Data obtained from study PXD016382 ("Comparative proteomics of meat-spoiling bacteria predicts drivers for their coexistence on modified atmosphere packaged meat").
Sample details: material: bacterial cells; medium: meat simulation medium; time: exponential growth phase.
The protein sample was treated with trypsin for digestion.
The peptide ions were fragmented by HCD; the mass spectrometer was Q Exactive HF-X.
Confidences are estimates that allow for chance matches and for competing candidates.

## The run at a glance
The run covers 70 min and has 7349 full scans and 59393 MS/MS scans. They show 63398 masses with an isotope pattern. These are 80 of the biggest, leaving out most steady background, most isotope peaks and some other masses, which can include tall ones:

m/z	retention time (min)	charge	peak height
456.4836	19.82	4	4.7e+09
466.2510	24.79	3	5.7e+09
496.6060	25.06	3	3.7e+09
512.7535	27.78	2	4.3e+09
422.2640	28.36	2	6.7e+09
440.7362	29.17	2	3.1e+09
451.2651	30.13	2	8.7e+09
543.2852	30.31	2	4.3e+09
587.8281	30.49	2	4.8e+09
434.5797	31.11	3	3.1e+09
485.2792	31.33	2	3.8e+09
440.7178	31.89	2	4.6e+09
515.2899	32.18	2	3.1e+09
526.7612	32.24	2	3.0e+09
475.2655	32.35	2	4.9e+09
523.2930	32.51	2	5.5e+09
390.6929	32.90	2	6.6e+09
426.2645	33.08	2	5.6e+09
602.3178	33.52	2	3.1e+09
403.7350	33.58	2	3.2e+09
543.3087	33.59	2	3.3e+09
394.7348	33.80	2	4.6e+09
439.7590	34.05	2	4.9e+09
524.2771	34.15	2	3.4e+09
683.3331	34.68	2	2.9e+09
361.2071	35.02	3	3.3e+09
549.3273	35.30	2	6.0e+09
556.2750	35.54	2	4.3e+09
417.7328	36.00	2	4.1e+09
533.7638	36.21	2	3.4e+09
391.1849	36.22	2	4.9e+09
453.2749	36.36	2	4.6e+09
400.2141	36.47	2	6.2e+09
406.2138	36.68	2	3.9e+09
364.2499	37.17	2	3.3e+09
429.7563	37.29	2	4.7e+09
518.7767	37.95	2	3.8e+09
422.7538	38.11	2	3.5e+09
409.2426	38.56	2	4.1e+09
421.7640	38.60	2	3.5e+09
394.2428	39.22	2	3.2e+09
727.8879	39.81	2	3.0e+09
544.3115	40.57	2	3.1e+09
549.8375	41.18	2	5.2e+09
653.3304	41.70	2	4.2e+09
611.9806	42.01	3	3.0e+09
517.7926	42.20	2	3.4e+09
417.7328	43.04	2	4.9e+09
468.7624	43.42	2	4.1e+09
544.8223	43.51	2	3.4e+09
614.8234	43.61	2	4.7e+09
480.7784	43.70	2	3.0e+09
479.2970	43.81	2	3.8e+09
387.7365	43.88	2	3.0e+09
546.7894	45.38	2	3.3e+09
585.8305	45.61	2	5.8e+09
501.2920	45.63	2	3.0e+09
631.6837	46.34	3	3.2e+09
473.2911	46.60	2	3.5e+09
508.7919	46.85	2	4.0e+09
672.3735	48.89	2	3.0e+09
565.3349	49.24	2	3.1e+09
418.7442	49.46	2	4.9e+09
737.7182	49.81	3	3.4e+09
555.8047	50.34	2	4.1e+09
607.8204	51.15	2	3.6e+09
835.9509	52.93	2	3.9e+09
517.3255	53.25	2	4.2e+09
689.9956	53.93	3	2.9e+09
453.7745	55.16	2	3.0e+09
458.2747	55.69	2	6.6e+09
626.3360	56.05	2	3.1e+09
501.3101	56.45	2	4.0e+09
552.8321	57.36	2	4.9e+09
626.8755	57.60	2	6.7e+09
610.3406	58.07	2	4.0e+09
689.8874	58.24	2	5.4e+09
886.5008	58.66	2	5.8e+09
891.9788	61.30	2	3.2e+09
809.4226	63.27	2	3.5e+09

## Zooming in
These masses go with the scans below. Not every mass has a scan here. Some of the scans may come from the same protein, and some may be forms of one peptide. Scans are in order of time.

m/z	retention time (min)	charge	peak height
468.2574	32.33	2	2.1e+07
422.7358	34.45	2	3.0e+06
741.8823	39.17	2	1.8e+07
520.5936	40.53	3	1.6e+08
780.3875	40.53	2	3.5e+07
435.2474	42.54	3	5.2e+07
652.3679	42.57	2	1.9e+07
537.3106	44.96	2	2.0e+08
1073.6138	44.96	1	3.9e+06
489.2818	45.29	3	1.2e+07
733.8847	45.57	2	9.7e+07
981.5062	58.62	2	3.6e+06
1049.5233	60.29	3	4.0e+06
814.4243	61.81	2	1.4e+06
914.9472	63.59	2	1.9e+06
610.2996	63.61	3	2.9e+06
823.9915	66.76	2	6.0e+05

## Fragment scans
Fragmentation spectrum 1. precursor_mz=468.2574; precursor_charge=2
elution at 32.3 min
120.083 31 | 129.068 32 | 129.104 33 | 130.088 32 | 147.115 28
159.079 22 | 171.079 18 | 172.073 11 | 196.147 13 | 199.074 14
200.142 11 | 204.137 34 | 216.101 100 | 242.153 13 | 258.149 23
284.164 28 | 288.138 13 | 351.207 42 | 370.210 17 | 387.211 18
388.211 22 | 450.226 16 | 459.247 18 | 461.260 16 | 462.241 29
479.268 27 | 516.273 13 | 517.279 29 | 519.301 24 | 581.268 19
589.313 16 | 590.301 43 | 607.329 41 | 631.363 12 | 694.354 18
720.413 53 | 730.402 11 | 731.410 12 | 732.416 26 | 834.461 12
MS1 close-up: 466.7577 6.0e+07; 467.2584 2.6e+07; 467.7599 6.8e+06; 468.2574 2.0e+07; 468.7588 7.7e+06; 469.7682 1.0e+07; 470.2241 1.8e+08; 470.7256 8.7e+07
Plausible peptides:
1. TNIQQFGK, confident, 99%
Protein: Xaa-Pro dipeptidyl-peptidase (C122C_1982, A0ABM9UZ87)
Matched peaks: immonium F = 120.08 | y1-H2O+ = 129.10 | y1-NH3+ = 130.09 | y1+ = 147.12 | b2-NH3+ = 199.07 | y2+ = 204.14 | b2+ = 216.10 | int(IQ) = 242.15 | y3+ = 351.21 | precursor-H2O++ = 459.25 | y4-H2O+ = 461.26 | y4-NH3+ = 462.24 | y4+ = 479.27 | y5-NH3+ = 590.30 | y5+ = 607.33 | y6+ = 720.41 | y7+ = 834.46

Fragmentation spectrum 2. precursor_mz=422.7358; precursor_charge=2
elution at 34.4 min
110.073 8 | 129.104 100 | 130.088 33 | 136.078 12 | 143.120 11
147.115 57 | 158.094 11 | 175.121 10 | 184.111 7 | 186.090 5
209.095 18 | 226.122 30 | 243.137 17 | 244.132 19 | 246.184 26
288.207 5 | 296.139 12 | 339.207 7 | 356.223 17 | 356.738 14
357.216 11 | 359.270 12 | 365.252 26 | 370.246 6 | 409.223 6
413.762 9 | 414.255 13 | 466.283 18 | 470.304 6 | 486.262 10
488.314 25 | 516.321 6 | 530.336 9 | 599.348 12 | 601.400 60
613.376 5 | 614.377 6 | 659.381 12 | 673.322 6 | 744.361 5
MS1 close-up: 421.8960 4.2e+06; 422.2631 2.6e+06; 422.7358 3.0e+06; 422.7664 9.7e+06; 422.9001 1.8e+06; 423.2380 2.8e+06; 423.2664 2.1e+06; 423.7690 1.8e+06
Plausible peptides:
1. NAEEILR, probable, 85%
2. NAEELIR, unlikely, 5%
I/L variants: identical fragment masses.
Protein: Alkyl hydroperoxide reductase C (C122C_1995, A0A9Q3SWQ0)
Matched peaks for the leading candidate: a2+ = 158.09 | y1+ = 175.12 | b2+ = 186.09 | y2+ = 288.21 | y4+ = 530.34 | y5+ = 659.38

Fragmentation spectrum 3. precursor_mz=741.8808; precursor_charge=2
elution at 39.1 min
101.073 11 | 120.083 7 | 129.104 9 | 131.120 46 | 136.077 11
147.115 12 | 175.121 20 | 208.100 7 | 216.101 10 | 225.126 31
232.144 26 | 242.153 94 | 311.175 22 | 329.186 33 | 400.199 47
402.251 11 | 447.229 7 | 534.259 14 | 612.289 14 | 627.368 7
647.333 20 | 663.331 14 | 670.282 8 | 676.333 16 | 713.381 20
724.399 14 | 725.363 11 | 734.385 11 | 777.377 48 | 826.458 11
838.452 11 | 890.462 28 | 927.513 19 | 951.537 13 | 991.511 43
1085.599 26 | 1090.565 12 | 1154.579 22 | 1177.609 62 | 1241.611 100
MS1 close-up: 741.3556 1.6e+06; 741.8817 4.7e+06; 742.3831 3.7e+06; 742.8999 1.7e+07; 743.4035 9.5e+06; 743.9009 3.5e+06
Plausible peptides:
1. IQSYTINNM(ox)GIGR, confident, 99%
Protein: Alkyl hydroperoxide reductase C (C122C_1995, A0A9Q3SWQ0)
Matched peaks: immonium Q = 101.07 | immonium Y = 136.08 | y1+ = 175.12 | int(QS) = 216.10 | b2-NH3+ = 225.13 | y2+ = 232.14 | b2+ = 242.15 | b3-H2O+ = 311.18 | b3+ = 329.19 | y4+ = 402.25 | y6+ = 663.33 | y12-H2O++ = 676.33 | y7-CH4SO+ = 713.38 | y7+ = 777.38 | y8-CH4SO+ = 826.46 | y8+ = 890.46 | y9-CH4SO+ = 927.51 | y9+ = 991.51 | y10+ = 1154.58 | y11-CH4SO+ = 1177.61 | y11+ = 1241.61

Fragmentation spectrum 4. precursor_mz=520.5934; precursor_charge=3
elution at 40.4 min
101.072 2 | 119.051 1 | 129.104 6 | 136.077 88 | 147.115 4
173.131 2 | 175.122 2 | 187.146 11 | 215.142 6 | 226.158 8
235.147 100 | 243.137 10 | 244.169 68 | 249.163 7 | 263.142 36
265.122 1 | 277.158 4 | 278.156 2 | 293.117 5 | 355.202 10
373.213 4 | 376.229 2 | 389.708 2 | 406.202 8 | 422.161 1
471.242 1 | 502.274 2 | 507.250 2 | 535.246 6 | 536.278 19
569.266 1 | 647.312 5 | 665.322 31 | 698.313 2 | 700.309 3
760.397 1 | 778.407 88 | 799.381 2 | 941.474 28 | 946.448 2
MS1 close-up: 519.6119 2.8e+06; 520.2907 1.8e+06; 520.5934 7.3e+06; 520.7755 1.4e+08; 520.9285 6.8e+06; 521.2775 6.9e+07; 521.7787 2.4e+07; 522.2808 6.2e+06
Plausible peptides:
1. TLEAAQFVSEHGDR, probable, 90%
Protein: Alkyl hydroperoxide reductase C (C122C_1995, A0A9Q3SWQ0)
Matched peaks: immonium Q = 101.07 | y1+ = 175.12 | a2+ = 187.15 | b2+ = 215.14 | y11+++ = 406.20 | y6+ = 700.31 | y7+ = 799.38 | y8+ = 946.45
Probably co-isolated: VYLEYEPK, charge 2, m/z 520.77; its peaks: y1+ = 147.12 | y2+ = 244.17 | b2+ = 263.14 | y3+ = 373.21 | b3+ = 376.23 | y4+ = 536.28 | y5+ = 665.32 | y6+ = 778.41 | y7+ = 941.47

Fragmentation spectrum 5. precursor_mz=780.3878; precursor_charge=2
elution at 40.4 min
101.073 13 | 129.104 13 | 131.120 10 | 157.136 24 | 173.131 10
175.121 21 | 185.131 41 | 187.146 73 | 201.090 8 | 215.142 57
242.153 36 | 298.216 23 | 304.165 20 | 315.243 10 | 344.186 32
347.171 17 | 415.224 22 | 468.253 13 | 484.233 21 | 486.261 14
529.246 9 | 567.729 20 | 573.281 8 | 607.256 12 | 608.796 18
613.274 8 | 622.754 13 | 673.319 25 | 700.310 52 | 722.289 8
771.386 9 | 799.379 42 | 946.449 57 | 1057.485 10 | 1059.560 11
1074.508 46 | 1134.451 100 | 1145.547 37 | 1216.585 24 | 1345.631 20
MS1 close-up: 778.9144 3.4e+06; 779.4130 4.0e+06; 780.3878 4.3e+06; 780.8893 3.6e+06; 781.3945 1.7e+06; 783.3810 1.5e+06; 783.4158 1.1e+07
The same neutral mass as scan 4, at another charge and at about the same time. Shared peaks include scan 4's b2+, y1+, y6+, y7+ and y8+.
Plausible peptides:
1. TLEAAQFVSEHGDR, confident, 99%
Protein: Alkyl hydroperoxide reductase C (C122C_1995, A0A9Q3SWQ0)
Matched peaks: immonium Q = 101.07 | y1+ = 175.12 | a2+ = 187.15 | int(EA) = 201.09 | b2+ = 215.14 | b3+ = 344.19 | y3+ = 347.17 | b4+ = 415.22 | b5-H2O+ = 468.25 | y4+ = 484.23 | b5+ = 486.26 | y9-NH3++ = 529.25 | y10++ = 573.28 | y11++ = 608.80 | y5+ = 613.27 | y12++ = 673.32 | y6+ = 700.31 | precursor-H2O++ = 771.39 | y7+ = 799.38 | y8+ = 946.45 | y9-NH3+ = 1057.49 | y9+ = 1074.51 | y10+ = 1145.55 | y11+ = 1216.59 | y12+ = 1345.63

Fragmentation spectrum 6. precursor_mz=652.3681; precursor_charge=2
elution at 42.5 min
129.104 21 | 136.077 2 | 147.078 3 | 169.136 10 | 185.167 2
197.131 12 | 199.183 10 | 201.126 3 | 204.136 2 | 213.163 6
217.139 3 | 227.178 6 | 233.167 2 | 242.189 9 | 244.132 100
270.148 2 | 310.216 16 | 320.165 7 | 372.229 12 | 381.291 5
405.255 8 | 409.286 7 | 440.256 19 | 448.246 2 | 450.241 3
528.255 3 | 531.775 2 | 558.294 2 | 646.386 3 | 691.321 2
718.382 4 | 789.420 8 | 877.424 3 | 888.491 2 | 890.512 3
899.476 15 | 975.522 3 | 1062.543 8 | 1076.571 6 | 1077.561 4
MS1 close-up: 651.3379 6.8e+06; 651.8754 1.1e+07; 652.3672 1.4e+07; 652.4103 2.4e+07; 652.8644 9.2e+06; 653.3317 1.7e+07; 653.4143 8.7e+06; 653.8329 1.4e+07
Plausible peptides:
1. IKYPMLADPAGK, probable, 90%
Protein: Alkyl hydroperoxide reductase C (C122C_1995, A0A9Q3SWQ0)
Matched peaks: y1-H2O+ = 129.10 | immonium Y = 136.08 | y2+ = 204.14 | b2+ = 242.19 | y4+ = 372.23 | b3+ = 405.26 | y9++ = 450.24 | y10++ = 531.78 | y6+ = 558.29 | y9+ = 899.48 | y10+ = 1062.54
Probably co-isolated: LLTSVAGNVSVDK, charge 2, m/z 651.88; its peaks: b2+ = 227.18 | y4+ = 448.25 | y7+ = 718.38 | y8+ = 789.42 | y9+ = 888.49 | y10+ = 975.52 | y11+ = 1076.57

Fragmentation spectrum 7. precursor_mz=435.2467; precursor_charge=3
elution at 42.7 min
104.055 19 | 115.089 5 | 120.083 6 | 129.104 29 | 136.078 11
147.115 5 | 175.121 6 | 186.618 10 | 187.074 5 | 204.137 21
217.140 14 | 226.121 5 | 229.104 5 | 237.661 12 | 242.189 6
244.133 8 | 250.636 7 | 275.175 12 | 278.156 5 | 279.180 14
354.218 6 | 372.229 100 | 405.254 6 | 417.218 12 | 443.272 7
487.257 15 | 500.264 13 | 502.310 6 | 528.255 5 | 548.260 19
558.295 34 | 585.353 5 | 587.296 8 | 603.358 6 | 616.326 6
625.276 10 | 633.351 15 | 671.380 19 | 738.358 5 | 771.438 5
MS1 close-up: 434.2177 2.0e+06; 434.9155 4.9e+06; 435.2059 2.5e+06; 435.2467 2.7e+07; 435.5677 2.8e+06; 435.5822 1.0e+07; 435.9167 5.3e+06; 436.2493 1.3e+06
Same neutral mass as scan 6, in a different charge state and at about the same time. Recurring here: that scan's b2+, b3+, y2+, y4+ and y6+.
Plausible peptides:
1. IKYPMLADPAGK, confident, 99%
Protein: Alkyl hydroperoxide reductase C (C122C_1995, A0A9Q3SWQ0)
Matched peaks: immonium M = 104.06 | y1-H2O+ = 129.10 | immonium Y = 136.08 | y1+ = 147.12 | y4++ = 186.62 | int(AD) = 187.07 | y2+ = 204.14 | int(PAG) = 226.12 | int(PM) = 229.10 | b2+ = 242.19 | y5++ = 244.13 | y3+ = 275.18 | y4-H2O+ = 354.22 | y4+ = 372.23 | b3+ = 405.25 | y5+ = 487.26 | b4+ = 502.31 | int(PMLAD) = 528.26 | y6+ = 558.30 | b5-NH3+ = 616.33 | b5+ = 633.35 | y7+ = 671.38

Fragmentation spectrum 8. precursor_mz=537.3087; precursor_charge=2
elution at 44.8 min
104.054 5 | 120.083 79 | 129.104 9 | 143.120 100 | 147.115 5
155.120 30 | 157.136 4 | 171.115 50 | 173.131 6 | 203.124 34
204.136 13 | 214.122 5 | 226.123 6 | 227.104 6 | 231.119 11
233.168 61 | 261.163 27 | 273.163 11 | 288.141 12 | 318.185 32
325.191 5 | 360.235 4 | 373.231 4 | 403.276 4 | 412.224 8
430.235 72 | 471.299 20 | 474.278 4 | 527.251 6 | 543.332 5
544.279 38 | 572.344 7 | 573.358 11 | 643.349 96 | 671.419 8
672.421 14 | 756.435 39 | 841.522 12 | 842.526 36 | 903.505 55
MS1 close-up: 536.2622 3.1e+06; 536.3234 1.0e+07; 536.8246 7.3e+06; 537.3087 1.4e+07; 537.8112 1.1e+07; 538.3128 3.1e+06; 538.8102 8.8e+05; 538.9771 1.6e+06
Plausible peptides:
1. AVFIVNPEGK, confident, 99%
Protein: Alkyl hydroperoxide reductase C (C122C_1995, A0A9Q3SWQ0)
Matched peaks: immonium F = 120.08 | y1-H2O+ = 129.10 | a2+ = 143.12 | y1+ = 147.12 | b2+ = 171.12 | y2+ = 204.14 | int(VN) = 214.12 | int(PE) = 227.10 | int(FI-CO) = 233.17 | int(FI) = 261.16 | b3+ = 318.19 | int(VFI) = 360.24 | y4-H2O+ = 412.22 | y4+ = 430.24 | int(FIVN) = 474.28 | y5-NH3+ = 527.25 | y5+ = 544.28 | y6+ = 643.35 | y7+ = 756.44 | y8+ = 903.51
Probably co-isolated: VMGIVTPQVK, charge 2, m/z 536.32; its peaks: b2+ = 231.12 | b3+ = 288.14 | y4+ = 471.30 | y5+ = 572.34 | y6+ = 671.42 | y8+ = 841.52

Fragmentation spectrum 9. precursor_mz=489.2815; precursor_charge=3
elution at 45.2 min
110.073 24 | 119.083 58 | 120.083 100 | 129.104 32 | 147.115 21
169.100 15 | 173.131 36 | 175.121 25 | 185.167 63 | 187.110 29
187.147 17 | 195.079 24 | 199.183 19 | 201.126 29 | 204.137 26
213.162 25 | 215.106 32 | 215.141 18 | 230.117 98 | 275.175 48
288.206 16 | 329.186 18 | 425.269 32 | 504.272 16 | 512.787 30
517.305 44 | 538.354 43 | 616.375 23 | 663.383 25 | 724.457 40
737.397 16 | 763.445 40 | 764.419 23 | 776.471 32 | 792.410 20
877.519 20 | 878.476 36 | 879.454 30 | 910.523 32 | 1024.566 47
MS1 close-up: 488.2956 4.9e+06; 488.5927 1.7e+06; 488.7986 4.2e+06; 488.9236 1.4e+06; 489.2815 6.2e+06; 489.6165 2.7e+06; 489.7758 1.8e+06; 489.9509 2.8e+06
Plausible peptides:
1. TQVINGESVLHLR, confident, 98%
Protein: a variant or close relative of Xaa-Pro dipeptidyl-peptidase (C122C_1982, A0ABM9UZ87)
Matched peaks: immonium H = 110.07 | y1+ = 175.12 | b2+ = 230.12 | y2+ = 288.21 | b3+ = 329.19 | y3+ = 425.27 | y9-NH3++ = 504.27 | y9++ = 512.79 | y4+ = 538.35 | y6+ = 724.46 | y8+ = 910.52 | y9+ = 1024.57

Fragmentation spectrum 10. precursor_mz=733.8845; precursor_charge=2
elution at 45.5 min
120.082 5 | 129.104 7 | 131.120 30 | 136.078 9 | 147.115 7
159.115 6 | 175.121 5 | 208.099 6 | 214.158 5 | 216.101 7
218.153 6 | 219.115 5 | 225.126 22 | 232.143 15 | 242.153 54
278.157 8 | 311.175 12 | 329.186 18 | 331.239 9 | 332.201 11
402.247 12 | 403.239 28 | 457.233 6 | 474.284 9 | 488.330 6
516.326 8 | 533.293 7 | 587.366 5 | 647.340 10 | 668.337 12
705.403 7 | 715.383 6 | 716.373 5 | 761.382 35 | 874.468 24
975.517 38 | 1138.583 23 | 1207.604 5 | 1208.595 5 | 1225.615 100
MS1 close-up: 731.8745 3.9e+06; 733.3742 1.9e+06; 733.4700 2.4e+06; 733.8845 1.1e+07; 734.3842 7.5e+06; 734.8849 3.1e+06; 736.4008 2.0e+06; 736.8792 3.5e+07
Relative to scan 3, this peptide measures about 15.99 Da lighter. Recurring here: that scan's b2+, b3+, y1+, y2+ and y4+. Shifted by that mass: that scan's y6+ to 647.34, y7+ to 761.38, y8+ to 874.47, y9+ to 975.52, y10+ to 1138.58.
Plausible peptides:
1. IQSYTINNMGIGR, confident, 99%
Protein: Alkyl hydroperoxide reductase C (C122C_1995, A0A9Q3SWQ0)
Matched peaks: immonium Y = 136.08 | y1+ = 175.12 | a2+ = 214.16 | int(QS) = 216.10 | b2-NH3+ = 225.13 | y2+ = 232.14 | b2+ = 242.15 | b3-H2O+ = 311.18 | b3+ = 329.19 | y4+ = 402.25 | y5+ = 533.29 | y6+ = 647.34 | y12-H2O++ = 668.34 | y7+ = 761.38 | y8+ = 874.47 | y9+ = 975.52 | y10+ = 1138.58 | y11-H2O+ = 1207.60 | y11-NH3+ = 1208.60 | y11+ = 1225.62

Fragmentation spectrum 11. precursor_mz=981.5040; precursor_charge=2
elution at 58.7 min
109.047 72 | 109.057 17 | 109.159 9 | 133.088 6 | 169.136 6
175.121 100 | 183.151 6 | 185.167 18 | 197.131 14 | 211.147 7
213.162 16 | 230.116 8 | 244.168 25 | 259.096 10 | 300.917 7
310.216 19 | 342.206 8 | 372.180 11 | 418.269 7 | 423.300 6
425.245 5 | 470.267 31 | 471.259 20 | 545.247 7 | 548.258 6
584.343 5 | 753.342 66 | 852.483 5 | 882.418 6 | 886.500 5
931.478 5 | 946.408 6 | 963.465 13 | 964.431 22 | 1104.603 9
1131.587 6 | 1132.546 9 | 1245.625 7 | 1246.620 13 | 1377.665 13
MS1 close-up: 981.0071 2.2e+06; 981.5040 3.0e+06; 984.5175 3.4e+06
Plausible peptides: no confident match

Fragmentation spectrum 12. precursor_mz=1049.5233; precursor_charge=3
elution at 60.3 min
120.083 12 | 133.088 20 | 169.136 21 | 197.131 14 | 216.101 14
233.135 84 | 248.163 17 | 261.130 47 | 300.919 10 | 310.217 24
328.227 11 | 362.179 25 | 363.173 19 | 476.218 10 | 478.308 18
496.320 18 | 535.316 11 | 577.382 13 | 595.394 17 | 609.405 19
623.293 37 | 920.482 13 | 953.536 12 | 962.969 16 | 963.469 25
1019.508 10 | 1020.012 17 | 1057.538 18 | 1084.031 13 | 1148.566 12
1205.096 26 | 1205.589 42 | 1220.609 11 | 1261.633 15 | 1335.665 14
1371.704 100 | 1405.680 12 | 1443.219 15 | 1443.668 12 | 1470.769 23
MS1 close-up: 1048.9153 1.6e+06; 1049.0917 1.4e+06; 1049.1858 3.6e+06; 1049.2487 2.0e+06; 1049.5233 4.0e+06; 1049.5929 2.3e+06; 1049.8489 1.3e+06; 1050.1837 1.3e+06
Plausible peptides:
1. M(ox)ITNFINQEIADFSVNAYHNGDVTSVTK selected as M+2, probable, 85%
Protein: Alkyl hydroperoxide reductase C (C122C_1995, A0A9Q3SWQ0)
Matched peaks: immonium F = 120.08 | b2-CH4SO+ = 197.13 | int(TN) = 216.10 | a2+ = 233.14 | y2+ = 248.16 | b2+ = 261.13 | b3+ = 362.18 | int(TNF) = 363.17 | b4+ = 476.22 | y5+ = 535.32 | b5+ = 623.29 | y9+ = 920.48 | y18++ = 962.97 | y18++ iso1 = 963.47 | y19++ = 1019.51 | y19++ iso1 = 1020.01 | y10+ = 1057.54 | y20++ = 1084.03 | y22++ = 1205.10 | y22++ iso1 = 1205.59 | b10+ = 1220.61 | y23++ = 1261.63 | y13+ = 1405.68

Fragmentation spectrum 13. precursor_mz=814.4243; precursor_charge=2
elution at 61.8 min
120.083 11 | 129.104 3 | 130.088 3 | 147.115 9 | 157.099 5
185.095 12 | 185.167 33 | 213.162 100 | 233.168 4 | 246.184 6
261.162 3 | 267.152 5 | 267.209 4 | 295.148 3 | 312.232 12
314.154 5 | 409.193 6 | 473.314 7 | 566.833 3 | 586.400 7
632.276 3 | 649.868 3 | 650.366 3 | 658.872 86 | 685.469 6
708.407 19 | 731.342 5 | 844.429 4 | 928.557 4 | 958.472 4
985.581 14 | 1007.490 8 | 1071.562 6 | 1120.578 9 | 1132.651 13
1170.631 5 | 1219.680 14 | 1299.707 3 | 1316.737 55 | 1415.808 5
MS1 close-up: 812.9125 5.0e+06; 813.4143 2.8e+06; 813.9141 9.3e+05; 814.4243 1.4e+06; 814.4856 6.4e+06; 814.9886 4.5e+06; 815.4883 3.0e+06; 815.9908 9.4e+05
Plausible peptides:
1. FFNVLDEEAGLAFR, probable, 90%
Protein: Alkyl hydroperoxide reductase C (C122C_1995, A0A9Q3SWQ0)
Matched peaks: immonium F = 120.08 | a2+ = 267.15 | b2+ = 295.15 | b3+ = 409.19 | y9+ = 1007.49 | y10+ = 1120.58

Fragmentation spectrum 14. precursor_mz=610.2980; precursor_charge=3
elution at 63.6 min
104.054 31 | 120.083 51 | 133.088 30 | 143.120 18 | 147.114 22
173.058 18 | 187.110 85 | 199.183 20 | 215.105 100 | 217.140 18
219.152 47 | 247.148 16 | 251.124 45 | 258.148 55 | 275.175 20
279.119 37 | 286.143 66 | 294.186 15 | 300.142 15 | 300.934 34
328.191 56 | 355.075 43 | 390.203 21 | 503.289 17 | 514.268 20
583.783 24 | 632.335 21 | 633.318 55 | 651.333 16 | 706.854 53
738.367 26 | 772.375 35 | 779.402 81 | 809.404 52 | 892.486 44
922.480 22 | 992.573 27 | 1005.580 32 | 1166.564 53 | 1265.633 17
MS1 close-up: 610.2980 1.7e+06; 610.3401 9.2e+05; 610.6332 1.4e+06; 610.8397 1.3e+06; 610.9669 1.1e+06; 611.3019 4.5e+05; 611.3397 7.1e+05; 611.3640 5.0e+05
Plausible peptides:
1. N(deam)GLMFVDELASHGYFK, probable, 95%
Protein: Xaa-Pro dipeptidyl-peptidase (C122C_1982, A0ABM9UZ87)
Matched peaks: immonium M = 104.05 | immonium F = 120.08 | y1+ = 147.11 | b2+ = 173.06 | int(VD-CO) = 187.11 | int(VD) = 215.11 | int(FV-CO) = 219.15 | int(FV) = 247.15 | int(MF-CO) = 251.12 | a3+ = 258.15 | int(MF) = 279.12 | b3+ = 286.14 | y2+ = 294.19 | y4+ = 514.27 | y10++ = 583.78 | y11++ = 633.32 | y5+ = 651.33 | y12++ = 706.85 | y6+ = 738.37 | y13++ = 772.38 | y7+ = 809.40 | y8+ = 922.48 | y10+ = 1166.56 | y11+ = 1265.63

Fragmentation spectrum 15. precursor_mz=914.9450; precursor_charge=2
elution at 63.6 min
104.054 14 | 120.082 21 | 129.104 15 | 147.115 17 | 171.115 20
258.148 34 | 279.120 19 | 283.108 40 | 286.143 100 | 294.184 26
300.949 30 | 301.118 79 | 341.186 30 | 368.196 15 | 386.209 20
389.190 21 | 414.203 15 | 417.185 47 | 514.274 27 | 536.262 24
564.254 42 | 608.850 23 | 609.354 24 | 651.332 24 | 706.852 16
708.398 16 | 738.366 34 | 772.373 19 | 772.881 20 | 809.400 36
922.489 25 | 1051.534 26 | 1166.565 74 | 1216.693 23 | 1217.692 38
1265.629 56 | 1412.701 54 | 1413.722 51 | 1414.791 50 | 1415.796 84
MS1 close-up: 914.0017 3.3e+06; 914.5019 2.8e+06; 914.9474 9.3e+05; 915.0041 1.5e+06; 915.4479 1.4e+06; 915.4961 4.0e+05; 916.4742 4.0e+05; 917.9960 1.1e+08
The same neutral mass as scan 14, in a different charge state and at about the same time. Shared peaks include scan 14's y5+, y6+, y7+, y8+, y10+, y11+, y12++ and y13++.
Plausible peptides:
1. N(deam)GLMFVDELASHGYFK, confident, 98%
Protein: Xaa-Pro dipeptidyl-peptidase (C122C_1982, A0ABM9UZ87)
Matched peaks: immonium M = 104.05 | immonium F = 120.08 | y1-H2O+ = 129.10 | y1+ = 147.12 | int(GL) = 171.12 | a3+ = 258.15 | int(MF) = 279.12 | b3+ = 286.14 | y2+ = 294.18 | a4+ = 389.19 | b4+ = 417.19 | y4+ = 514.27 | a5+ = 536.26 | b5+ = 564.25 | y5+ = 651.33 | y12++ = 706.85 | y6+ = 738.37 | y13++ = 772.37 | y13++ iso1 = 772.88 | y7+ = 809.40 | y8+ = 922.49 | y9+ = 1051.53 | y10+ = 1166.57 | y11+ = 1265.63 | y12+ = 1412.70

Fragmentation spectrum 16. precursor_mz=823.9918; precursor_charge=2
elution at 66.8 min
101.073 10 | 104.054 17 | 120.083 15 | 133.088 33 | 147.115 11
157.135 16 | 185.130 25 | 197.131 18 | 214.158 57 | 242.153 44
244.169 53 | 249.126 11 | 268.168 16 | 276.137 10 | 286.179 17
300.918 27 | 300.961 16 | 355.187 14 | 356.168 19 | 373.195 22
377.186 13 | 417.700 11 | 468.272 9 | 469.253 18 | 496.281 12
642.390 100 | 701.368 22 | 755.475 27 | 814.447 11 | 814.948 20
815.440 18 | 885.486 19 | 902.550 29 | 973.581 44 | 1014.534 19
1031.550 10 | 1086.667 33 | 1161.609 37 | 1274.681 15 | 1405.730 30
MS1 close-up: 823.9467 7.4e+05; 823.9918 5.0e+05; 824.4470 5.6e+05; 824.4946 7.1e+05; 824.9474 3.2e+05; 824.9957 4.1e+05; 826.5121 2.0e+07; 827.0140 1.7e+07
Plausible peptides:
1. ALTFQLAFIPGDIIK, confident, 99%
Protein: Biotin transporter (C122C_1106, A0ABP2BDN4)
Matched peaks: immonium Q = 101.07 | immonium F = 120.08 | y1+ = 147.12 | a2+ = 157.14 | b2+ = 185.13 | b3-H2O+ = 268.17 | b3+ = 286.18 | int(TFQ) = 377.19 | int(PGDII) = 496.28 | y6+ = 642.39 | y7+ = 755.48 | y8+ = 902.55 | y9+ = 973.58 | y10+ = 1086.67 | b12+ = 1274.68
Probably co-isolated: QIMIFEALGWDVPK, charge 2, m/z 823.94; its peaks: b2+ = 242.15 | y2+ = 244.17 | b3+ = 373.20 | y6+ = 701.37 | y9+ = 1014.53 | y10+ = 1161.61 | y12+ = 1405.73

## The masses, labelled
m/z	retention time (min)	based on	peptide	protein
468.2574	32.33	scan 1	TNIQQFGK	Xaa-Pro dipeptidyl-peptidase (A0ABM9UZ87)
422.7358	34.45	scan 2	NAEEILR	Alkyl hydroperoxide reductase C (A0A9Q3SWQ0)
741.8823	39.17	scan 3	IQSYTINNM(ox)GIGR	Alkyl hydroperoxide reductase C (A0A9Q3SWQ0)
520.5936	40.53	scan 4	TLEAAQFVSEHGDR	Alkyl hydroperoxide reductase C (A0A9Q3SWQ0)
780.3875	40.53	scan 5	TLEAAQFVSEHGDR	Alkyl hydroperoxide reductase C (A0A9Q3SWQ0)
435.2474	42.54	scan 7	IKYPMLADPAGK	Alkyl hydroperoxide reductase C (A0A9Q3SWQ0)
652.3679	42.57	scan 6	IKYPMLADPAGK	Alkyl hydroperoxide reductase C (A0A9Q3SWQ0)
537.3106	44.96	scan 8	AVFIVNPEGK	Alkyl hydroperoxide reductase C (A0A9Q3SWQ0)
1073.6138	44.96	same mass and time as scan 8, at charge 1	AVFIVNPEGK	Alkyl hydroperoxide reductase C (A0A9Q3SWQ0)
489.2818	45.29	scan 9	TQVINGESVLHLR	a variant or close relative of Xaa-Pro dipeptidyl-peptidase (A0ABM9UZ87)
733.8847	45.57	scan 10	IQSYTINNMGIGR	Alkyl hydroperoxide reductase C (A0A9Q3SWQ0)
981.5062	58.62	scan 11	unassigned	-
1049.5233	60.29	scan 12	M(ox)ITNFINQEIADFSVNAYHNGDVTSVTK selected as M+2	Alkyl hydroperoxide reductase C (A0A9Q3SWQ0)
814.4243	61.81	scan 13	FFNVLDEEAGLAFR	Alkyl hydroperoxide reductase C (A0A9Q3SWQ0)
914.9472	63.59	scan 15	N(deam)GLMFVDELASHGYFK	Xaa-Pro dipeptidyl-peptidase (A0ABM9UZ87)
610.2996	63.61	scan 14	N(deam)GLMFVDELASHGYFK	Xaa-Pro dipeptidyl-peptidase (A0ABM9UZ87)
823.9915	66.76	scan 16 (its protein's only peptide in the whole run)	ALTFQLAFIPGDIIK	Biotin transporter (A0ABP2BDN4) (rests on one peptide)

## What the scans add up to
- Scans 1, 9, 14 and 15: 3 peptides of Xaa-Pro dipeptidyl-peptidase (C122C_1982, A0ABM9UZ87) or of its close relatives.
- Scans 2, 3, 4, 5, 6, 7, 8, 10, 12 and 13: 7 peptides of Alkyl hydroperoxide reductase C (C122C_1995, A0A9Q3SWQ0). These scans cover residues 1-28, 94-105 and 109-166 of its 189 residues.